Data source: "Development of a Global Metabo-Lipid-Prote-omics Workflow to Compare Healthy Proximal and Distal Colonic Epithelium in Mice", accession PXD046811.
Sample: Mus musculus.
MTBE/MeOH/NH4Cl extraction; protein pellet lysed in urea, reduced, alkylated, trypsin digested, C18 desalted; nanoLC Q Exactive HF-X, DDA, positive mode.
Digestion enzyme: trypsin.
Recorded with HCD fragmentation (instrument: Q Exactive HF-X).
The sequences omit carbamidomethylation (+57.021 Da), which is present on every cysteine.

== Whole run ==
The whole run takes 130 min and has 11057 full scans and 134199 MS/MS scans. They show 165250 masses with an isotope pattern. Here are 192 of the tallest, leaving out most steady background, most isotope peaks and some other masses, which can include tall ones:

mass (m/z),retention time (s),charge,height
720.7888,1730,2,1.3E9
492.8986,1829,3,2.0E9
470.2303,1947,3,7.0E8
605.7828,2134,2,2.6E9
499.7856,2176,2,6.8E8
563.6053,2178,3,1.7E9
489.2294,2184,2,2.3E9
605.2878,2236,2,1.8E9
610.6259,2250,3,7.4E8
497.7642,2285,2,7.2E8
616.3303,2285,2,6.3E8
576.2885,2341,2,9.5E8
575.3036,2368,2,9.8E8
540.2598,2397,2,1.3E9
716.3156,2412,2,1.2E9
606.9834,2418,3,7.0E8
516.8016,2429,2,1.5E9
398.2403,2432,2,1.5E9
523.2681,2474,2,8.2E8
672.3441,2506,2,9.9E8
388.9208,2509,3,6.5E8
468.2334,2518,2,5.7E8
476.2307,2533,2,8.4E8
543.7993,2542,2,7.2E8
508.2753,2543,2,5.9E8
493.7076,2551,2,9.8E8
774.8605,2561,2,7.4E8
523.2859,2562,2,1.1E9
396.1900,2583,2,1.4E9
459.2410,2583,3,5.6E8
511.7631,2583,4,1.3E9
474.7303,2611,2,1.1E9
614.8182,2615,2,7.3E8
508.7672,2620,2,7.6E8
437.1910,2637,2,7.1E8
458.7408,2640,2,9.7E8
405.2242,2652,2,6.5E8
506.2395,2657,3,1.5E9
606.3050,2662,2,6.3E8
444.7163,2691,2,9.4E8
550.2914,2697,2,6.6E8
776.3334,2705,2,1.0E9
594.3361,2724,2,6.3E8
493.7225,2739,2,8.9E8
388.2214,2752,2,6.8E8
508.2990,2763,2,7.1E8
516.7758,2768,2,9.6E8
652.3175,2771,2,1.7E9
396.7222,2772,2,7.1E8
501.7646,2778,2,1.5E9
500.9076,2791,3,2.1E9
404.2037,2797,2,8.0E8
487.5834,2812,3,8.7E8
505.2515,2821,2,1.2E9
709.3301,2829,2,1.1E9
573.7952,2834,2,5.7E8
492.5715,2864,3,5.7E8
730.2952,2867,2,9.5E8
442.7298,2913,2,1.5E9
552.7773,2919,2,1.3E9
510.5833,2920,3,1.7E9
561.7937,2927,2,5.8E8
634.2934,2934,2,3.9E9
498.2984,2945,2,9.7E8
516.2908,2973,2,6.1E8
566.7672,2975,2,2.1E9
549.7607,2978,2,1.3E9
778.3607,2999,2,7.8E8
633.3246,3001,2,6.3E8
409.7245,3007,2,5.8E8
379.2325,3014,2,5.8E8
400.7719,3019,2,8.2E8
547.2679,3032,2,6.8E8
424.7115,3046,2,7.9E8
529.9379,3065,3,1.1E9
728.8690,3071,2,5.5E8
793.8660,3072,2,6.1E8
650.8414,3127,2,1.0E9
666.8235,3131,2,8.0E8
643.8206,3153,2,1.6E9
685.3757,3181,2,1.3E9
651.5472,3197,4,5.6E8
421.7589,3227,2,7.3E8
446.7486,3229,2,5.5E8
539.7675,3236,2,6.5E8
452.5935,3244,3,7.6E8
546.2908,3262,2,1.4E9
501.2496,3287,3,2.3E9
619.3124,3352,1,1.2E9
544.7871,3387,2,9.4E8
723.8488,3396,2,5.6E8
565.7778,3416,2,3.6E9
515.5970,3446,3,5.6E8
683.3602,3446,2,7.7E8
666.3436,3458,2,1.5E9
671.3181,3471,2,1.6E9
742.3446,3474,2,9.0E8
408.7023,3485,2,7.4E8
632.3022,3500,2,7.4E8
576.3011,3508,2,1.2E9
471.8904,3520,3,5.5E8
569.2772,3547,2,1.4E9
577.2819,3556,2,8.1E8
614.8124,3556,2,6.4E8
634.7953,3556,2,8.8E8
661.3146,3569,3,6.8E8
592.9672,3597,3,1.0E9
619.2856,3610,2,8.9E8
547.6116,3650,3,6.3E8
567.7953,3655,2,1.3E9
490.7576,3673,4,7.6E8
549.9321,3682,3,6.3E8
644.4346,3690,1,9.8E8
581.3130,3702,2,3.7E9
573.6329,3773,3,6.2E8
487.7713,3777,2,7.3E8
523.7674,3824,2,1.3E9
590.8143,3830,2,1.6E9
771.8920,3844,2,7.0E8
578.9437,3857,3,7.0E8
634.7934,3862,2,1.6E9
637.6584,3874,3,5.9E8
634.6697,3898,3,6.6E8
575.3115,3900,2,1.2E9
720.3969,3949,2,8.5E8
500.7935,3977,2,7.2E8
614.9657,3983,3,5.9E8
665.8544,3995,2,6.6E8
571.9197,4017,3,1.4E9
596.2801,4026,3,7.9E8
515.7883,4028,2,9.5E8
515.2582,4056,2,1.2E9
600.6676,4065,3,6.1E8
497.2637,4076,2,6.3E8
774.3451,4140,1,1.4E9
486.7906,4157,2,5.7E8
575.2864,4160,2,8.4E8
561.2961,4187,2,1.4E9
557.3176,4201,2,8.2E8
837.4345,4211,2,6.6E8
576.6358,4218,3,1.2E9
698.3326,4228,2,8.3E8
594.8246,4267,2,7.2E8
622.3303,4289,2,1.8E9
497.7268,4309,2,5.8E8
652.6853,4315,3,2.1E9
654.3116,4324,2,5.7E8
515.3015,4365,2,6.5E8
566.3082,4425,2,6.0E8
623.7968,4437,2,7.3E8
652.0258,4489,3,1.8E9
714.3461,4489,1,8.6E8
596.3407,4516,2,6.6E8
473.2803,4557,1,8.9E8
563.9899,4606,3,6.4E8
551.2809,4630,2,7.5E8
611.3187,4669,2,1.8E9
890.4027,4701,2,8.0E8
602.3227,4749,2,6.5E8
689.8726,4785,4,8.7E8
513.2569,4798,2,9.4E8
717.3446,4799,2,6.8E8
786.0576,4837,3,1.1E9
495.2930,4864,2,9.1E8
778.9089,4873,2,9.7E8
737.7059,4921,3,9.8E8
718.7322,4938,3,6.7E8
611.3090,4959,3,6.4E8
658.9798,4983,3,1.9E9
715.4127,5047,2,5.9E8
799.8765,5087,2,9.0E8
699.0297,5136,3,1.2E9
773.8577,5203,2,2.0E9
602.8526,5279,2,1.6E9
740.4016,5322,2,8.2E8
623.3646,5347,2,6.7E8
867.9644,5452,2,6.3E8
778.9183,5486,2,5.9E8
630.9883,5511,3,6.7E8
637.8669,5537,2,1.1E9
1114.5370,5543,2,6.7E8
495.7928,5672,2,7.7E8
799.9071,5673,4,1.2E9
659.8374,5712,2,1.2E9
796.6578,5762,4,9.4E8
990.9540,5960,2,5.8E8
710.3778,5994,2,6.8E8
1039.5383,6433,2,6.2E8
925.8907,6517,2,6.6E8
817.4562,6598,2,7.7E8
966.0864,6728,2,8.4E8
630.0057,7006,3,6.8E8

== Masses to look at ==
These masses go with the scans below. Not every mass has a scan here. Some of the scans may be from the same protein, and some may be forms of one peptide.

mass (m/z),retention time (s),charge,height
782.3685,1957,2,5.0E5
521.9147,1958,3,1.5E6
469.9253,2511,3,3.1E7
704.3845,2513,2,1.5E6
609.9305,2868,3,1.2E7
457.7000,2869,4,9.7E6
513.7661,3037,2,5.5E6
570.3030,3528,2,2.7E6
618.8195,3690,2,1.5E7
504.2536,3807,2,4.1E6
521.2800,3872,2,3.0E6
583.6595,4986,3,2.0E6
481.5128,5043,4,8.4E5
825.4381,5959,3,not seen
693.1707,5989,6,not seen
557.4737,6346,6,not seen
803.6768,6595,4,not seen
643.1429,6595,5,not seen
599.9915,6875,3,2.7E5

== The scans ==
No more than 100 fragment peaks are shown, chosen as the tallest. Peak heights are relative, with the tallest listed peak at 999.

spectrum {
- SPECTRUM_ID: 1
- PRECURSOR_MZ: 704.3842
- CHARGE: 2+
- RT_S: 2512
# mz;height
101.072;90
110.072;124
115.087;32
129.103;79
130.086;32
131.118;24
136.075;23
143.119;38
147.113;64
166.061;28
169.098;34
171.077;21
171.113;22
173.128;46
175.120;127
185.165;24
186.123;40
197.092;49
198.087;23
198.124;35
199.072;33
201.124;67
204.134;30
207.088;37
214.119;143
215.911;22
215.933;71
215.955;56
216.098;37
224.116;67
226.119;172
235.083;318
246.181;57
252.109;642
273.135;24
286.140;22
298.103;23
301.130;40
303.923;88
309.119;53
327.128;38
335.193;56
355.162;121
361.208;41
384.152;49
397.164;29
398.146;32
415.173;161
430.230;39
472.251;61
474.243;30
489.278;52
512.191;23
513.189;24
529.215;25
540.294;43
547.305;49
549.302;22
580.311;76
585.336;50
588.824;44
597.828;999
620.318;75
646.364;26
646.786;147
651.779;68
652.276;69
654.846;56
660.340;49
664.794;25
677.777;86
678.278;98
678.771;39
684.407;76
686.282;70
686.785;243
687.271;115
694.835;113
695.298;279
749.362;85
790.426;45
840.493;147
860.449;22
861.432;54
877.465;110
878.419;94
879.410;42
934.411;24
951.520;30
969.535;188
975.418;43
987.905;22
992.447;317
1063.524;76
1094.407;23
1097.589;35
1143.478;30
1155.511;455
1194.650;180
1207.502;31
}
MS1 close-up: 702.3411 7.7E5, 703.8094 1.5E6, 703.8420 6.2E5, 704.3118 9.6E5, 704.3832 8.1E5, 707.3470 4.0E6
Best hit: VNPQEGVVLHSTK
P(correct): 0.99
Fragment annotation: {"101.072": "Q immonium", "110.072": "H immonium", "129.103": "y1-H2O", "130.086": "y1-NH3", "147.113": "y1", "186.123": "a2", "197.092": "b2-NH3", "214.119": "b2", "286.140": "EGV internal", "335.193": "y3", "355.162": "PQE internal", "472.251": "y4", "540.294": "y10-H2O++", "549.302": "y10++", "585.336": "y5", "588.824": "y11-H2O++", "597.828": "y11++", "654.846": "y12++", "684.407": "y6", "840.493": "y8", "951.520": "y9-H2O", "969.535": "y9", "1097.589": "y10", "1194.650": "y11"}
Probable second peptide in the scan: NHYNEEMSNLR, charge 2, m/z 703.81; its peaks: y1 175.120, b2 252.109, b3 415.173, y4 489.278, b4 529.215, y5 620.318, y6 749.362, y8 992.447, y9 1155.511

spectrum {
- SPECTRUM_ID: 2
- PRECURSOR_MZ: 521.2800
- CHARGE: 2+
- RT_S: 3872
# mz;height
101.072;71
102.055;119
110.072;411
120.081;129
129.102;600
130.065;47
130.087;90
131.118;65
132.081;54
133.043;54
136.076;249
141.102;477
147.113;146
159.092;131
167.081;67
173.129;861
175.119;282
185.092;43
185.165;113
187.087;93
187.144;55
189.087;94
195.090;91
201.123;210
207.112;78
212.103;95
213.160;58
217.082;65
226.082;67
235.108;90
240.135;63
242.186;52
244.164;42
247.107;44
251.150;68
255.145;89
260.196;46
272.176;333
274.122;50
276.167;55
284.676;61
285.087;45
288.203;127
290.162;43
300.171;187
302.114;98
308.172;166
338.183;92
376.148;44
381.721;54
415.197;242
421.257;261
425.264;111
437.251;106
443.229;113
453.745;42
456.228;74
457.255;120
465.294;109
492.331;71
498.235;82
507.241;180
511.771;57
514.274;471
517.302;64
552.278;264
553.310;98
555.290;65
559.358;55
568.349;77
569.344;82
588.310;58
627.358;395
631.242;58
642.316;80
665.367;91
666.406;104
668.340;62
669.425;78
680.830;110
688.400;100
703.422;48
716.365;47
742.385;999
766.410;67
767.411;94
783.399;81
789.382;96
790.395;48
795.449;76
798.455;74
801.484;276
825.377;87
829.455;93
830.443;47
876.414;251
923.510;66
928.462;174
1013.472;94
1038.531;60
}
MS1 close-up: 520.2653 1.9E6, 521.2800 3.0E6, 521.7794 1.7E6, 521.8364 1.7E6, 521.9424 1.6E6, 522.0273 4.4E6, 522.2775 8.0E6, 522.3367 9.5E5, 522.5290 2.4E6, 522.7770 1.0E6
Best hit: LWDIGGQPR
P(correct): 0.50
Also possible: IWDIGGQPR 0.50
Fragment annotation, taking the likeliest candidate: {"101.072": "Q immonium", "159.092": "W immonium", "175.119": "y1", "255.145": "y2-NH3", "272.176": "y2", "300.171": "b2", "415.197": "b3", "456.228": "y8-NH3++", "457.255": "y4", "514.274": "y5", "627.358": "y6", "742.385": "y7", "928.462": "y8"}
Probable second peptide in the scan: HGLLVPNNTTDQELQHIR, charge 4, m/z 522.03; its peaks: b2 195.090, y2 288.203, b3 308.172, b4 421.257, y3 425.264, y5 666.406, y6 795.449, y7 923.510, y8 1038.531

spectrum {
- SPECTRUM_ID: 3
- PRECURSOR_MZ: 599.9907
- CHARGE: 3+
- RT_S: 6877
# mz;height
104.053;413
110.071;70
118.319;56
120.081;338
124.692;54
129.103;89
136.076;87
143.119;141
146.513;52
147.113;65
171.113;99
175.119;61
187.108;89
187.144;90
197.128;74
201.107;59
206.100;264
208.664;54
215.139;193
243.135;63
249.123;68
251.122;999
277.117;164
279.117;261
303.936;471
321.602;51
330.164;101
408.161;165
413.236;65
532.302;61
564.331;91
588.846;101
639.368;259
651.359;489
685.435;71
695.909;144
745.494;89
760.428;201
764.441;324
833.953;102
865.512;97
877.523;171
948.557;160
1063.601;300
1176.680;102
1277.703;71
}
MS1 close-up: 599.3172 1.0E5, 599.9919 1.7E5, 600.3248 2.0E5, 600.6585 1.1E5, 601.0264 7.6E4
Best hit: MFELTLDALISFNKR
P(correct): 0.99
Fragment annotation: {"104.053": "M immonium", "120.081": "F immonium", "175.119": "y1", "187.144": "LT-CO internal", "197.128": "LT-H2O internal", "215.139": "LT internal", "243.135": "EL internal", "249.123": "FE-CO internal", "251.122": "a2", "277.117": "FE internal", "279.117": "b2", "330.164": "TLD internal", "408.161": "b3", "532.302": "y9++", "564.331": "y4", "588.846": "y10++", "639.368": "y11++", "651.359": "y5", "695.909": "y12++", "760.428": "y13++", "764.441": "y6", "833.953": "y14++", "877.523": "y7", "948.557": "y8", "1063.601": "y9", "1176.680": "y10", "1277.703": "y11"}

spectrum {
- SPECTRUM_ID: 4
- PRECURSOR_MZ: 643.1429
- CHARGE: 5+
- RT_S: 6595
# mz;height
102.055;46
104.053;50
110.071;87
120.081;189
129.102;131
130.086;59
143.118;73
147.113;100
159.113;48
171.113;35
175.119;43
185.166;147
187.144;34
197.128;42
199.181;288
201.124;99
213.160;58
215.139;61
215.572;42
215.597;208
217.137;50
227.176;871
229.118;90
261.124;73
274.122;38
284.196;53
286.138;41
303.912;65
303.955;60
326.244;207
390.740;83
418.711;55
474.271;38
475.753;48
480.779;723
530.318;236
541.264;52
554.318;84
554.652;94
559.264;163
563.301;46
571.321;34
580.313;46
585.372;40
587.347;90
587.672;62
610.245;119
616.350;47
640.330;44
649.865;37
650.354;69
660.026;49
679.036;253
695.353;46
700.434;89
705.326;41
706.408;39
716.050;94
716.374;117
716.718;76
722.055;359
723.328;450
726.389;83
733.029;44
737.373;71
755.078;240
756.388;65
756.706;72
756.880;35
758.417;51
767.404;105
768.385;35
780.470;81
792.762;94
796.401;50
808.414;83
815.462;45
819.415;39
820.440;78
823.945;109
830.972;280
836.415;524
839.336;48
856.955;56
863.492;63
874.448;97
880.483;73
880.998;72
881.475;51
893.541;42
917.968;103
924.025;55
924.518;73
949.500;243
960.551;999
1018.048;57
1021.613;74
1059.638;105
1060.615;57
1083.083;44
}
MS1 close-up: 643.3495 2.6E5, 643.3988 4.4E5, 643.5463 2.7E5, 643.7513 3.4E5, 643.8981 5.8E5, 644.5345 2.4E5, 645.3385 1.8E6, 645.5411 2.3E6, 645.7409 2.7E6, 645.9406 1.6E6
Best hit: LHDEDLLLVEGMSVPKDEAVGALHLIQAAK
P(correct): 0.90
Fragment annotation: {"102.055": "E immonium", "104.053": "M immonium", "110.071": "H immonium", "129.102": "y1-H2O", "130.086": "y1-NH3", "147.113": "y1", "201.124": "y2-NH3", "286.138": "VEG internal", "326.244": "LLV internal", "390.740": "y7++", "418.711": "b7++", "541.264": "PKDEA internal", "554.318": "y16+++", "554.652": "y16+++ M+1", "587.347": "y17+++", "610.245": "b5", "616.350": "y18+++", "640.330": "PKDEAV internal", "660.026": "y19+++", "679.036": "y20+++", "705.326": "b6-H2O", "722.055": "y21+++", "723.328": "b6", "755.078": "y22+++", "780.470": "y7", "792.762": "y23+++", "808.414": "a7", "830.972": "y16++", "836.415": "b7", "924.025": "y18++", "949.500": "b8", "1018.048": "y20++", "1021.613": "y10"}

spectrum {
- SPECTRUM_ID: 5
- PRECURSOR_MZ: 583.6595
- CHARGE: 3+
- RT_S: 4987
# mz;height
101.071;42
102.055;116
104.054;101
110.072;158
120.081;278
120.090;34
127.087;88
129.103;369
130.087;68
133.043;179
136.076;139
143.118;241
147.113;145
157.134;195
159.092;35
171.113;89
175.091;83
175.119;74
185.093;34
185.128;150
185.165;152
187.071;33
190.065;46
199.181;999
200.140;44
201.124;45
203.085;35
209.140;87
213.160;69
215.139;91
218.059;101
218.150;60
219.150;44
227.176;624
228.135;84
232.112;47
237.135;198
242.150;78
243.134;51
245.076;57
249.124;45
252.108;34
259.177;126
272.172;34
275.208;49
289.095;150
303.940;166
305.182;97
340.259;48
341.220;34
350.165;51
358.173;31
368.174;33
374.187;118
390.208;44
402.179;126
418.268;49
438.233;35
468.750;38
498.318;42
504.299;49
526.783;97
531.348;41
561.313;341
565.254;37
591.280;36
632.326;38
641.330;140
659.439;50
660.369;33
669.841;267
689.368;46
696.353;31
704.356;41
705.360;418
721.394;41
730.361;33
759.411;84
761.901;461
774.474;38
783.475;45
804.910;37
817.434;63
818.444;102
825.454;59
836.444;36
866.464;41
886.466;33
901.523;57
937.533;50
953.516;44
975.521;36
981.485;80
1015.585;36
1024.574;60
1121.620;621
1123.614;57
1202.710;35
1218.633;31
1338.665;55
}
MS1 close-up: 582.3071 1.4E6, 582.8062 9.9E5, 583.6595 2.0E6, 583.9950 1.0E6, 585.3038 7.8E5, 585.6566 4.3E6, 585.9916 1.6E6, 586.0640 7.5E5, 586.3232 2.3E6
Best hit: ILLAGCPSYDKLLSAK
P(correct): 0.99
Fragment annotation: {"129.103": "y1-H2O", "130.087": "y1-NH3", "133.043": "C(cam) immonium", "136.076": "Y immonium", "147.113": "y1", "157.134": "LA-CO internal", "185.093": "PS internal", "185.128": "LA internal", "190.065": "GC-CO internal", "199.181": "a2", "200.140": "y2-H2O", "201.124": "y2-NH3", "218.059": "GC internal", "218.150": "y2", "227.176": "b2", "242.150": "LAG internal", "289.095": "AGC internal", "305.182": "y3", "340.259": "b3", "402.179": "LAGC internal", "418.268": "y4", "531.348": "y5", "561.313": "y10++", "591.280": "PSYDK internal", "632.326": "y11-H2O++", "641.330": "y11++", "659.439": "y6", "669.841": "y12++", "696.353": "y13-H2O++", "705.360": "y13++", "761.901": "y14++", "774.474": "y7", "818.444": "y15++", "937.533": "y8", "1024.574": "y9", "1121.620": "y10", "1218.633": "b11", "1338.665": "y12"}

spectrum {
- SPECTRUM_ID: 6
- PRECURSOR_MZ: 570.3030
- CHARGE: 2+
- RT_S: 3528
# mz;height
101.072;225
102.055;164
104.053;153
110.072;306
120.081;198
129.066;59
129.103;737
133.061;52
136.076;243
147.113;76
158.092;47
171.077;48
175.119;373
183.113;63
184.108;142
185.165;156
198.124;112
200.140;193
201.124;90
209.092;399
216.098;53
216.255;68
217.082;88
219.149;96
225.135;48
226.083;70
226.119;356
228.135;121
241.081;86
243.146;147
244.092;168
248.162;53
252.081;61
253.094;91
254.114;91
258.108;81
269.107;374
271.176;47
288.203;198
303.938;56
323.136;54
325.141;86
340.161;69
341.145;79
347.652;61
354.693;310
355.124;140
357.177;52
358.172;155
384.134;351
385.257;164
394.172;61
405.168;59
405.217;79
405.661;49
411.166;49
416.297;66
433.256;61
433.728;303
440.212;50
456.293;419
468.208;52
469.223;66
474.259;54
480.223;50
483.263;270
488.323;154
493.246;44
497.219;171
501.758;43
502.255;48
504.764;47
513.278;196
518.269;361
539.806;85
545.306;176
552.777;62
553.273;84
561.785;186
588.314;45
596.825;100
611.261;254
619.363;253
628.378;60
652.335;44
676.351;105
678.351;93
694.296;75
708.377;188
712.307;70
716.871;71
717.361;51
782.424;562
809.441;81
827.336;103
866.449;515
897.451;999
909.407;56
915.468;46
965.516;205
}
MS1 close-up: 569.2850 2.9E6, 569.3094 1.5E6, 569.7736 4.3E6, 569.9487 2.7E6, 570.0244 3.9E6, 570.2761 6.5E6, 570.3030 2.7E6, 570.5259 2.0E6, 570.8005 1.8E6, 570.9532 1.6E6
Best hit: NKDYMSIIR
P(correct): 0.90
Fragment annotation: {"104.053": "M immonium", "136.076": "Y immonium", "158.092": "y1-NH3", "175.119": "y1", "225.135": "b2-H2O", "226.119": "b2-NH3", "243.146": "b2", "271.176": "y2-NH3", "288.203": "y2", "340.161": "b3-H2O", "341.145": "b3-NH3", "358.172": "b3", "488.323": "y4", "504.764": "y8-NH3++", "513.278": "y8++", "561.785": "prec-NH3++", "619.363": "y5", "782.424": "y6", "897.451": "y7"}
Probable second peptide in the scan: MHDLNTDQENLVGTHDAPIR, charge 4, m/z 569.77; its peaks: b2 269.107, b3 384.134, y3 385.257, y4 456.293, b4 497.219, b5 611.261, y6 708.377, b6 712.307, b7 827.336, y8 866.449, y9 965.516

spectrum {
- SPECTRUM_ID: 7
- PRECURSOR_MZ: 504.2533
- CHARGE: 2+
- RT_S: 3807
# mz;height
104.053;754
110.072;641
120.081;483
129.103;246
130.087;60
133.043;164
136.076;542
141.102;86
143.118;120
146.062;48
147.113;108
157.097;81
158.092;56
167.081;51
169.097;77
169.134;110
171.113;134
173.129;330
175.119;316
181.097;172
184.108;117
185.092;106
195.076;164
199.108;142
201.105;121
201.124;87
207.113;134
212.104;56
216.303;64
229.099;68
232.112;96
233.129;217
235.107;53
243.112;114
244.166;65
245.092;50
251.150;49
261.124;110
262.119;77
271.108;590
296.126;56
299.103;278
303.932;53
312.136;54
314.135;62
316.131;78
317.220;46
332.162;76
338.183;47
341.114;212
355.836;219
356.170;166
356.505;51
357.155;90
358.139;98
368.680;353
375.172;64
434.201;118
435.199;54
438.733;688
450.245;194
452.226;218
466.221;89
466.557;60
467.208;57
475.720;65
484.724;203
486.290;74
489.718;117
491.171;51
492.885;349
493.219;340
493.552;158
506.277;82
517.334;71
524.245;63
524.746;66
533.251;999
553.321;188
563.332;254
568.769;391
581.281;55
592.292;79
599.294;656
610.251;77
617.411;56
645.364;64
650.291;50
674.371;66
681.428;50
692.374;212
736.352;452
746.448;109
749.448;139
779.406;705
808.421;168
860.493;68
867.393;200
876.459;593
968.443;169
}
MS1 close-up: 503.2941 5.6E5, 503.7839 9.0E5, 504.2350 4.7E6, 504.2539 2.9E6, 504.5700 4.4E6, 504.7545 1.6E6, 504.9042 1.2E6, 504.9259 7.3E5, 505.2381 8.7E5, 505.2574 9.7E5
Best hit: MPSELFQR
P(correct): 0.99
Fragment annotation: {"104.053": "M immonium", "120.081": "F immonium", "158.092": "y1-NH3", "175.119": "y1", "201.105": "a2", "229.099": "b2", "296.126": "PSE-H2O internal", "314.135": "PSE internal", "316.131": "b3", "438.733": "y7++", "450.245": "y3", "563.332": "y4", "692.374": "y5", "779.406": "y6", "876.459": "y7"}
Probable second peptide in the scan: NPYAPTMHFNYR, charge 3, m/z 504.24; its peaks: b2 212.104, y2 338.183, y3 452.226, y4 599.294, y5 736.352, y6 867.393, y7 968.443

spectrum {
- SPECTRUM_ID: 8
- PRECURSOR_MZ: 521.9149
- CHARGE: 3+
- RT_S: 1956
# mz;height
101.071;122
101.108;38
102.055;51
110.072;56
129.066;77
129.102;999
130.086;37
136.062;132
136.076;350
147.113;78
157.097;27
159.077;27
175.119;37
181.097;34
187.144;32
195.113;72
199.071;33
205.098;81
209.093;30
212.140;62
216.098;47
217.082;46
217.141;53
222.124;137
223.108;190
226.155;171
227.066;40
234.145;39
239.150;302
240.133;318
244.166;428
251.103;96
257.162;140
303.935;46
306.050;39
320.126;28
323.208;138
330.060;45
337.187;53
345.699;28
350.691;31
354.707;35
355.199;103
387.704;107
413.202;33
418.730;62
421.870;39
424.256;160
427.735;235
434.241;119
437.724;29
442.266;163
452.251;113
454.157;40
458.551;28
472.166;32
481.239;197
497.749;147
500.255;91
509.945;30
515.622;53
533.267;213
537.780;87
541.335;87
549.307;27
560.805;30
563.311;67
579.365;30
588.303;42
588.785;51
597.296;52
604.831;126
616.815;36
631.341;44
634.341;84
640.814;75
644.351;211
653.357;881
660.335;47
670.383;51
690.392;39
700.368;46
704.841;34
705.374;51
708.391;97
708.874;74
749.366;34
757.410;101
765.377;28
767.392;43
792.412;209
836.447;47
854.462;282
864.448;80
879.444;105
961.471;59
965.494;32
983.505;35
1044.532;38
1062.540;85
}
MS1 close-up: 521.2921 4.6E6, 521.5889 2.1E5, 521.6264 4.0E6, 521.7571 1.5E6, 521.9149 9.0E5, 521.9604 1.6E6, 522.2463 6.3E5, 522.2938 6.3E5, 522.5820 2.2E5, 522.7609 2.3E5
Best hit: EDSGTISSSHSTLSR
P(correct): 0.90
Fragment annotation: {"102.055": "a1", "110.072": "H immonium", "175.119": "y1", "217.082": "a2", "227.066": "b2-H2O", "350.691": "y6++", "437.724": "y8++", "472.166": "b5-H2O", "481.239": "y9++", "537.780": "y10++", "563.311": "y5", "588.303": "y11++", "616.815": "y12++", "660.335": "y13++", "700.368": "y6", "961.471": "y9"}
Probable second peptide in the scan: KQPPKEPSEVPTPK, charge 3, m/z 521.29; its peaks: y1 147.113, y2 244.166, b2 257.162, y4 442.266, y5 541.335, b5 579.365, y7 757.410, y8 854.462, y9 983.505

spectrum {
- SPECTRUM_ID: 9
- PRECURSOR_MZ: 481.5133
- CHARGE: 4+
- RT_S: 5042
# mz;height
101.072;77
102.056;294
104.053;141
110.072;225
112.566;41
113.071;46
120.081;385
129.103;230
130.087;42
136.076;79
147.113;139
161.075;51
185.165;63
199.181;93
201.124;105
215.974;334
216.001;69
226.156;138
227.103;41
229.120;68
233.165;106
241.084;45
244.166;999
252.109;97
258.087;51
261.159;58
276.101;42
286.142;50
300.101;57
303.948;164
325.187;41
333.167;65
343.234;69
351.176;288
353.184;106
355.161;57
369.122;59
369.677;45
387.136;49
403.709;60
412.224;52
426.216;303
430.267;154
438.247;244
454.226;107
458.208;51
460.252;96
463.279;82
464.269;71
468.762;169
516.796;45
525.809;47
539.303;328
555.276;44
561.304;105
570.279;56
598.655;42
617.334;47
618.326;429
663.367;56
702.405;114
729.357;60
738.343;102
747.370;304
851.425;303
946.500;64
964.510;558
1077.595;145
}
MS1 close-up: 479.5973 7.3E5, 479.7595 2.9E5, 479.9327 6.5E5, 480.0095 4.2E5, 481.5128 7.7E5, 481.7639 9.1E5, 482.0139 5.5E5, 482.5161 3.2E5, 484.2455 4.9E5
Best hit: KLHDEDLLLVEGMSVPK
P(correct): 0.99
Fragment annotation: {"102.056": "E immonium", "104.053": "M immonium", "110.072": "H immonium", "129.103": "y1-H2O", "130.087": "y1-NH3", "147.113": "y1", "201.124": "DL-CO internal", "226.156": "y2-H2O", "229.120": "DL internal", "244.166": "y2", "276.101": "GMS internal", "286.142": "VEG internal", "343.234": "y3", "369.677": "b6++", "426.216": "b7++", "430.267": "y4", "539.303": "b9++", "561.304": "y5", "618.326": "y6", "729.357": "y7-H2O", "738.343": "b6", "747.370": "y7", "851.425": "b7", "946.500": "b8-H2O", "964.510": "b8", "1077.595": "b9"}

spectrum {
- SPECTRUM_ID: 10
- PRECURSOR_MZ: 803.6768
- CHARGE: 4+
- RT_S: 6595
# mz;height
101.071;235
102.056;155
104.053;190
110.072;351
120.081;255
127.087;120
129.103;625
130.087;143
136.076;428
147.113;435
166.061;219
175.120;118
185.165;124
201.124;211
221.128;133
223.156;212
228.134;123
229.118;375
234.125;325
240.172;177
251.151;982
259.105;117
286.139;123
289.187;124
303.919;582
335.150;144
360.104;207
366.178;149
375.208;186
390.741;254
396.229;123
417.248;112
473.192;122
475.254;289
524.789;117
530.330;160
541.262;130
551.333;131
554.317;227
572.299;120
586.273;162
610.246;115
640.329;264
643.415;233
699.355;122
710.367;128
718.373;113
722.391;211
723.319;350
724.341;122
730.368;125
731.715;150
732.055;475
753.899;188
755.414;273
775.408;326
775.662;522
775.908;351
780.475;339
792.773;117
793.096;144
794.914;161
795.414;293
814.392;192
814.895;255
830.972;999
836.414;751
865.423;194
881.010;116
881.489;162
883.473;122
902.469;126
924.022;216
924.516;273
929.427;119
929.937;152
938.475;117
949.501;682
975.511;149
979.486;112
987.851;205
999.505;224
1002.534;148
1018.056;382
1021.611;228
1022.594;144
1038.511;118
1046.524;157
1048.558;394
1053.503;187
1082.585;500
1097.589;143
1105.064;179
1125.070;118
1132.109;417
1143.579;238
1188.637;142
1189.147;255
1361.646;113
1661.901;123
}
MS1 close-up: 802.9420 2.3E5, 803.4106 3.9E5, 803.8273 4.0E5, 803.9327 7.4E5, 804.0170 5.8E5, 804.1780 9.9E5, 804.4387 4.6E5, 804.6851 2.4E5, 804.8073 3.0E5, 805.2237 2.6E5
Same neutral mass as scan 4, at another charge and at about the same time. The peaks in common include scan 4's y7, y7++, y10, y16++, y16+++, y18++, y20++ and y23+++.
Best hit: LHDEDLLLVEGMSVPKDEAVGALHLIQAAK
P(correct): 0.90
Fragment annotation: {"101.071": "Q immonium", "102.056": "E immonium", "104.053": "M immonium", "110.072": "H immonium", "129.103": "y1-H2O", "130.087": "y1-NH3", "147.113": "y1", "201.124": "y2-NH3", "223.156": "a2", "228.134": "AVG internal", "229.118": "DL internal", "251.151": "b2", "286.139": "VEG internal", "289.187": "y3", "360.104": "DED internal", "366.178": "b3", "390.741": "y7++", "417.248": "y4", "475.254": "b8++", "524.789": "b9++", "530.330": "y5", "541.262": "PKDEA internal", "554.317": "y16+++", "610.246": "b5", "640.329": "PKDEAV internal", "643.415": "y6", "723.319": "b6", "775.408": "y29++++", "775.662": "y29++++ M+1", "775.908": "y29++++ M+2", "780.475": "y7", "792.773": "y23+++", "830.972": "y16++", "836.414": "b7", "924.022": "y18++", "924.516": "y18++ M+1", "949.501": "b8", "987.851": "y28+++", "1018.056": "y20++", "1021.611": "y10", "1046.524": "b19++", "1048.558": "b9", "1082.585": "y21++", "1132.109": "y22++", "1188.637": "y23++", "1189.147": "y23++ M+1"}

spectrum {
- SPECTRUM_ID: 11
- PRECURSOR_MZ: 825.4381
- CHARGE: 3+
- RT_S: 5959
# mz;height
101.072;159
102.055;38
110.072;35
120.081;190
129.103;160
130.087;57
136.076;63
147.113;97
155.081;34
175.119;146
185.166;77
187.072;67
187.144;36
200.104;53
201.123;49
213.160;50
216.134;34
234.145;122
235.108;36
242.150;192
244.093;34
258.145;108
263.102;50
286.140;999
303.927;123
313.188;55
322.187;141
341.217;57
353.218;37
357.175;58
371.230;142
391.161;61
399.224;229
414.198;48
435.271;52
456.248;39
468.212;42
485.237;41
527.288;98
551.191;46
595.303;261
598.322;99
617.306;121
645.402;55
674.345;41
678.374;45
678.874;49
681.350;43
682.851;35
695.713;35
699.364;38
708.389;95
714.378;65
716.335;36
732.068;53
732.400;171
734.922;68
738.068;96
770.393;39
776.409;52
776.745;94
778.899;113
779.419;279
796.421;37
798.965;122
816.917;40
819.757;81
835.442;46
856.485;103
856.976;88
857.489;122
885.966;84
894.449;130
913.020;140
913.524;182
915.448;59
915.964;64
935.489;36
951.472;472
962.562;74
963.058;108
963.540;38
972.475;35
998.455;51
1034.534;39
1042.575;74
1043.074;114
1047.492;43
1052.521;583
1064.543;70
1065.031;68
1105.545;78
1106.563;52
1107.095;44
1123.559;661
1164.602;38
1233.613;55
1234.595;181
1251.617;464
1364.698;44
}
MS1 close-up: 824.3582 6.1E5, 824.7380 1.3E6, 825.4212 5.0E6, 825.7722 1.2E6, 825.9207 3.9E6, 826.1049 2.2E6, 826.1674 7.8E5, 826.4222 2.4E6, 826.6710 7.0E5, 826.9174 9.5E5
Best hit: FDQCVLDKLGWVRPDLGQLSK
P(correct): 0.99
Fragment annotation: {"101.072": "Q immonium", "120.081": "F immonium", "129.103": "y1-H2O", "130.087": "y1-NH3", "147.113": "y1", "216.134": "y2-H2O", "234.145": "y2", "235.108": "a2", "258.145": "y5-NH3++", "263.102": "b2", "391.161": "b3", "551.191": "b4", "645.402": "y6", "678.374": "y12++", "678.874": "y12++ M+1", "734.922": "y13++", "738.068": "y19+++", "776.409": "y20+++", "776.745": "y20+++ M+1", "798.965": "y14++", "819.757": "prec-NH3+++", "856.485": "y15++", "857.489": "y8", "913.020": "y16++", "913.524": "y16++ M+1", "915.448": "b15++", "962.562": "y17++", "963.058": "y17++ M+1", "1042.575": "y18++", "1043.074": "y18++ M+1", "1064.543": "b18++", "1164.602": "b20++"}

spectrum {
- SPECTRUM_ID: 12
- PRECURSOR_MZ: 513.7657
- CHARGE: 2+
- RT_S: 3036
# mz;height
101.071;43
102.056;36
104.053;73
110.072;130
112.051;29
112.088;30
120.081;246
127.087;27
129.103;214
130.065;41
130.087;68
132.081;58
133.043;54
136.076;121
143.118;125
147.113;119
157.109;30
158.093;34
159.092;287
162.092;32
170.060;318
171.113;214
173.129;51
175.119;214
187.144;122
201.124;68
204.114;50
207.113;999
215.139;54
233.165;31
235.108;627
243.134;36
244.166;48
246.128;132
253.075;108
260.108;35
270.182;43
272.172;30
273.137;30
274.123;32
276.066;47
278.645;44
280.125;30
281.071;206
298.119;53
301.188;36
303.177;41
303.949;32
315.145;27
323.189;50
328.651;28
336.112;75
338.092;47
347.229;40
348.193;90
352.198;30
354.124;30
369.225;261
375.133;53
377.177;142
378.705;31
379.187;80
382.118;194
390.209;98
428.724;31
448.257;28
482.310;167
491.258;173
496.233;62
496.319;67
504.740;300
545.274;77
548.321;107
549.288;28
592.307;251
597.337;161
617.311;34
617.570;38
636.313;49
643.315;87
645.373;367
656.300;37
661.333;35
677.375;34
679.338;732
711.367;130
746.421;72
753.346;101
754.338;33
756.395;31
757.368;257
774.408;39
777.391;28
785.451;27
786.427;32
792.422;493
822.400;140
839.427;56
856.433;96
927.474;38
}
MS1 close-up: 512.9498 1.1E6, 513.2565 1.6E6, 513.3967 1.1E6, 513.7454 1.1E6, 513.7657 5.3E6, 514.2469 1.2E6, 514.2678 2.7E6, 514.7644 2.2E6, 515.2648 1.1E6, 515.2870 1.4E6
Best hit: SFLSTTSAGR
P(correct): 0.99
Fragment annotation: {"112.088": "R-NH3 immonium", "120.081": "F immonium", "157.109": "y1-H2O", "158.093": "y1-NH3", "175.119": "y1", "207.113": "a2", "235.108": "b2", "303.177": "y3", "348.193": "b3", "390.209": "y4", "491.258": "y5", "592.307": "y6", "661.333": "y7-H2O", "679.338": "y7", "774.408": "y8-H2O", "792.422": "y8"}

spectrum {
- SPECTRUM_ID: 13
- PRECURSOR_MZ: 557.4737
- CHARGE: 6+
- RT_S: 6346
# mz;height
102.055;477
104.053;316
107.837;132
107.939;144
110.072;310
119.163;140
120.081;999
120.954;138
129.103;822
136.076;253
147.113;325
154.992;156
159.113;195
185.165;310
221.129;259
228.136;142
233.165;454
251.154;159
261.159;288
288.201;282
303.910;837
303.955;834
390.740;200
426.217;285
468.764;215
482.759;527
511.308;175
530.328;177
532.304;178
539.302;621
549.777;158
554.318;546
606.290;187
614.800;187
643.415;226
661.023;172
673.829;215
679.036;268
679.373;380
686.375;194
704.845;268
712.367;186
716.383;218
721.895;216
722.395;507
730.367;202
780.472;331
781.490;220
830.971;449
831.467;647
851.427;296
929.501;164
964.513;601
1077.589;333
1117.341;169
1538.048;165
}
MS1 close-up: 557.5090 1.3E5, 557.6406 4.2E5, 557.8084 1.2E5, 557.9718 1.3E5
Relative to scan 4, this peptide measures about 128.12 Da heavier. Shared peaks include that scan's y1, y7, y7++, y16++, y16+++ and y20+++.
Best hit: KLHDEDLLLVEGMSVPKDEAVGALHLIQAAK
P(correct): 0.90
Fragment annotation: {"102.055": "E immonium", "104.053": "M immonium", "110.072": "H immonium", "129.103": "y1-H2O", "147.113": "y1", "228.136": "AVG internal", "390.740": "y7++", "426.217": "b7++", "482.759": "b8++", "511.308": "y10++", "530.328": "y5", "539.302": "b9++", "554.318": "y16+++", "606.290": "b5-NH3", "643.415": "y6", "679.036": "y20+++", "679.373": "y20+++ M+1", "780.472": "y7", "830.971": "y16++", "831.467": "y16++ M+1", "851.427": "b7", "964.513": "b8", "1077.589": "b9"}

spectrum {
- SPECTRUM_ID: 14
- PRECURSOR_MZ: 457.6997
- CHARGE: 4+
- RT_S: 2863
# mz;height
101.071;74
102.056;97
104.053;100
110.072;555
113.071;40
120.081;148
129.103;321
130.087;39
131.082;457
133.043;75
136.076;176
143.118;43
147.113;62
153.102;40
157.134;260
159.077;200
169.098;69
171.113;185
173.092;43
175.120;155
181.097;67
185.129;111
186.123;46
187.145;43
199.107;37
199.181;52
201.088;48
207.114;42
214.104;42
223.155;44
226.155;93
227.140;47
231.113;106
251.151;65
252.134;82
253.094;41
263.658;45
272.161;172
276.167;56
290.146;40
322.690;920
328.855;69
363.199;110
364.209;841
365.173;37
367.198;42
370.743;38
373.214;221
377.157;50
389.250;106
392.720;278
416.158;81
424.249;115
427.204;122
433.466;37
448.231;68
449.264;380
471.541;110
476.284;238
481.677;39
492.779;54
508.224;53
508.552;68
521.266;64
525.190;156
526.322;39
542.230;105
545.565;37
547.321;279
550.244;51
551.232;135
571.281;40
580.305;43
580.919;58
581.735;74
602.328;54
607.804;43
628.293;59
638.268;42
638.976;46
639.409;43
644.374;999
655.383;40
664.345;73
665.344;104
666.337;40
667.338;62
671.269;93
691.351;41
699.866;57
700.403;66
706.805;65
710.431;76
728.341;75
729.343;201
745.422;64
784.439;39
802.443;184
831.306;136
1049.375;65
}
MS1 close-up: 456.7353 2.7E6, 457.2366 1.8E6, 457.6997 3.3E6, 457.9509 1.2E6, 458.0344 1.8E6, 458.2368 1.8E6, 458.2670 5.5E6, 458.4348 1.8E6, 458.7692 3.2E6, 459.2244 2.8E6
Best hit: SAEQHLISMCEDHDR
P(correct): 0.99
Fragment annotation: {"101.071": "Q immonium", "102.056": "E immonium", "104.053": "M immonium", "110.072": "H immonium", "131.082": "a2", "133.043": "C(cam) immonium", "159.077": "b2", "175.120": "y1", "214.104": "y3++", "290.146": "y2", "416.158": "y6++", "427.204": "y3", "471.541": "y11+++", "481.677": "y7++", "525.190": "y8++", "542.230": "y4", "580.919": "y14+++", "581.735": "y9++", "638.268": "y10++", "671.269": "y5", "706.805": "y11++", "831.306": "y6", "1049.375": "y8"}

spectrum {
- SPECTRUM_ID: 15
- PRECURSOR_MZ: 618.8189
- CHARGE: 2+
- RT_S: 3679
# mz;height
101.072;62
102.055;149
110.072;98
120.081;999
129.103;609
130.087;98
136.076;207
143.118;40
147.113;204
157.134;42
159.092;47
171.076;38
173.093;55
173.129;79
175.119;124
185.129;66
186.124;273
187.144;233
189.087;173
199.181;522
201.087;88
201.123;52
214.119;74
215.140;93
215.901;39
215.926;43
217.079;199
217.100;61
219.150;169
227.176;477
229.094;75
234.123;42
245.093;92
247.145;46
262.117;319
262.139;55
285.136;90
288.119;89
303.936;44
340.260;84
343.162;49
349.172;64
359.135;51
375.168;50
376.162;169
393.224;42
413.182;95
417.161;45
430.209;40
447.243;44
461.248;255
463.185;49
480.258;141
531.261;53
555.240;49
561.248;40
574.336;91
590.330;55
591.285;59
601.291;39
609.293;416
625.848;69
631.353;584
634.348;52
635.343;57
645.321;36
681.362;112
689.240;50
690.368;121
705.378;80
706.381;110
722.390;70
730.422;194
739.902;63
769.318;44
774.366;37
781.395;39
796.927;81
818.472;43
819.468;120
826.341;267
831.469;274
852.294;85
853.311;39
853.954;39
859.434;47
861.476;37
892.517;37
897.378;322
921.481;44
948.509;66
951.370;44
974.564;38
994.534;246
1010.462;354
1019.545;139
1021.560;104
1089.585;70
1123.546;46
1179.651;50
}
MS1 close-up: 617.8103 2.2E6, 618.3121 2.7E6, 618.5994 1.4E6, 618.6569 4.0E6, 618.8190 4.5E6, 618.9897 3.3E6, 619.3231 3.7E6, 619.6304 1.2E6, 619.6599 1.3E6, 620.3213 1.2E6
Relative to scan 5, the neutral mass is about 512.33 Da lighter. The peaks in common include that scan's b2, b3 and y1. Moved by the same mass: scan 5's y7 to 262.139 (y2 here), y10 to 609.293 (y5 here), y12 to 826.341 (y7 here).
Best hit: ILLAGCPSYDK
P(correct): 0.99
Fragment annotation: {"129.103": "y1-H2O", "130.087": "y1-NH3", "136.076": "Y immonium", "147.113": "y1", "199.181": "a2", "227.176": "b2", "262.139": "y2", "340.260": "b3", "376.162": "y6-H2O++", "463.185": "PSYD internal", "609.293": "y5", "769.318": "y6", "826.341": "y7", "897.378": "y8", "1010.462": "y9", "1123.546": "y10"}

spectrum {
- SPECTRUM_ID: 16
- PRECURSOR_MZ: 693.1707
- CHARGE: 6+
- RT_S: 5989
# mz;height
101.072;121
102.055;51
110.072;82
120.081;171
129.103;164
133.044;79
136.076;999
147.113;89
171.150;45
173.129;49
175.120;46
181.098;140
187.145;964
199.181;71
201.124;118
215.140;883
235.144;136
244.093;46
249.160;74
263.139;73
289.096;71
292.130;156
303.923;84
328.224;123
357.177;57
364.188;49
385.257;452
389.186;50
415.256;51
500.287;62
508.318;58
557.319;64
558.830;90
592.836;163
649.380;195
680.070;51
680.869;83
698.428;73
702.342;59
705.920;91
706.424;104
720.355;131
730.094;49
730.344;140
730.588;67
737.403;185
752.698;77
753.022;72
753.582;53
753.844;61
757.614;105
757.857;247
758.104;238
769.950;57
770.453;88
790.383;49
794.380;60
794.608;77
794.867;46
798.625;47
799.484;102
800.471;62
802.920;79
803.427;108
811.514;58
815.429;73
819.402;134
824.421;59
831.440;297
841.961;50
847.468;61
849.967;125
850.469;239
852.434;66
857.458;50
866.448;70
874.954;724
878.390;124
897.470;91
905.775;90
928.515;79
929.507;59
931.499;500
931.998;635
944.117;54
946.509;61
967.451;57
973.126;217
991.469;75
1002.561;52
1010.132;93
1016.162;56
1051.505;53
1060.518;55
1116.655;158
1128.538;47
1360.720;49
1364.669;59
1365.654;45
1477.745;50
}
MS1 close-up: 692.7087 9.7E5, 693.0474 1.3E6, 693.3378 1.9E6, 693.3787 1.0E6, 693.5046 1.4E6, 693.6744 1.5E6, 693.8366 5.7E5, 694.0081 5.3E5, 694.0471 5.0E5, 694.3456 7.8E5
Best hit: VYTLQDLLYQSDCVSLHCNLNEHNHHLINDFTIK
P(correct): 0.90
Fragment annotation: {"101.072": "Q immonium", "102.055": "E immonium", "110.072": "H immonium", "120.081": "F immonium", "129.103": "y1-H2O", "133.044": "C(cam) immonium", "136.076": "Y immonium", "147.113": "y1", "235.144": "a2", "263.139": "b2", "357.177": "LQD internal", "364.188": "b3", "508.318": "y4", "702.342": "b6-H2O", "720.355": "b6", "752.698": "y18+++", "790.383": "y19+++", "815.429": "b7-H2O", "819.402": "y20+++", "850.469": "y7", "852.434": "y21+++", "866.448": "y14++", "905.775": "y22+++", "928.515": "b8-H2O", "929.507": "b8-NH3", "944.117": "y23+++", "946.509": "b8", "973.126": "b24+++", "1051.505": "y17-NH3++", "1128.538": "y18++"}
Probable second peptide in the scan: TLISGMIDEPHAIVVDPLR, charge 3, m/z 692.71; its peaks: y1 175.120, b2 215.140, b3 328.224, y3 385.257, b4 415.256, y4 500.287, y10 1116.655, y12 1360.720

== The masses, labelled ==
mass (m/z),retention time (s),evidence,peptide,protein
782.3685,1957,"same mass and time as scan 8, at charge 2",EDSGTISSSHSTLSR,Anks4b
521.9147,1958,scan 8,EDSGTISSSHSTLSR,Anks4b
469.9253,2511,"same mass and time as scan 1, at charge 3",VNPQEGVVLHSTK,Gne
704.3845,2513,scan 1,VNPQEGVVLHSTK,Gne
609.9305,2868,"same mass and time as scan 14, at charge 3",SAEQHLISMCEDHDR,Gne
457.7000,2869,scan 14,SAEQHLISMCEDHDR,Gne
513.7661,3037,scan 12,SFLSTTSAGR,Anks4b
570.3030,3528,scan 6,NKDYMSIIR,Gne
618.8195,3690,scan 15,ILLAGCPSYDK,Gne
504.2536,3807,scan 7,MPSELFQR,Anks4b
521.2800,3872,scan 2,LWDIGGQPR (I or L uncertain),Arl8b (or a close relative)
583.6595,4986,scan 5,ILLAGCPSYDKLLSAK,Gne
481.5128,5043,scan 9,KLHDEDLLLVEGMSVPK,Gne
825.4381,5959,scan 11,FDQCVLDKLGWVRPDLGQLSK,Ndufa8
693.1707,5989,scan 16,VYTLQDLLYQSDCVSLHCNLNEHNHHLINDFTIK,Ctbp2
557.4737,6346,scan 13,KLHDEDLLLVEGMSVPKDEAVGALHLIQAAK,Gne
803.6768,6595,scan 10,LHDEDLLLVEGMSVPKDEAVGALHLIQAAK,Gne
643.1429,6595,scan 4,LHDEDLLLVEGMSVPKDEAVGALHLIQAAK,Gne
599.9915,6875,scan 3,MFELTLDALISFNKR,Gne

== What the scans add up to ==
- Scans 1, 3, 4, 5, 6, 9, 10, 13, 14 and 15: 9 peptides of Bifunctional UDP-N-acetylglucosamine 2-epimerase/N-acetylmannosamine kinase (Gne, Q91WG8). These scans cover residues 163-202, 232-246, 478-490 and 602-632 of its 722 residues.
- Scans 7, 8 and 12: 3 peptides of Ankyrin repeat and SAM domain-containing protein 4B (Anks4b, Q8K3X6). These scans cover residues 168-192 and 297-304 of its 423 residues.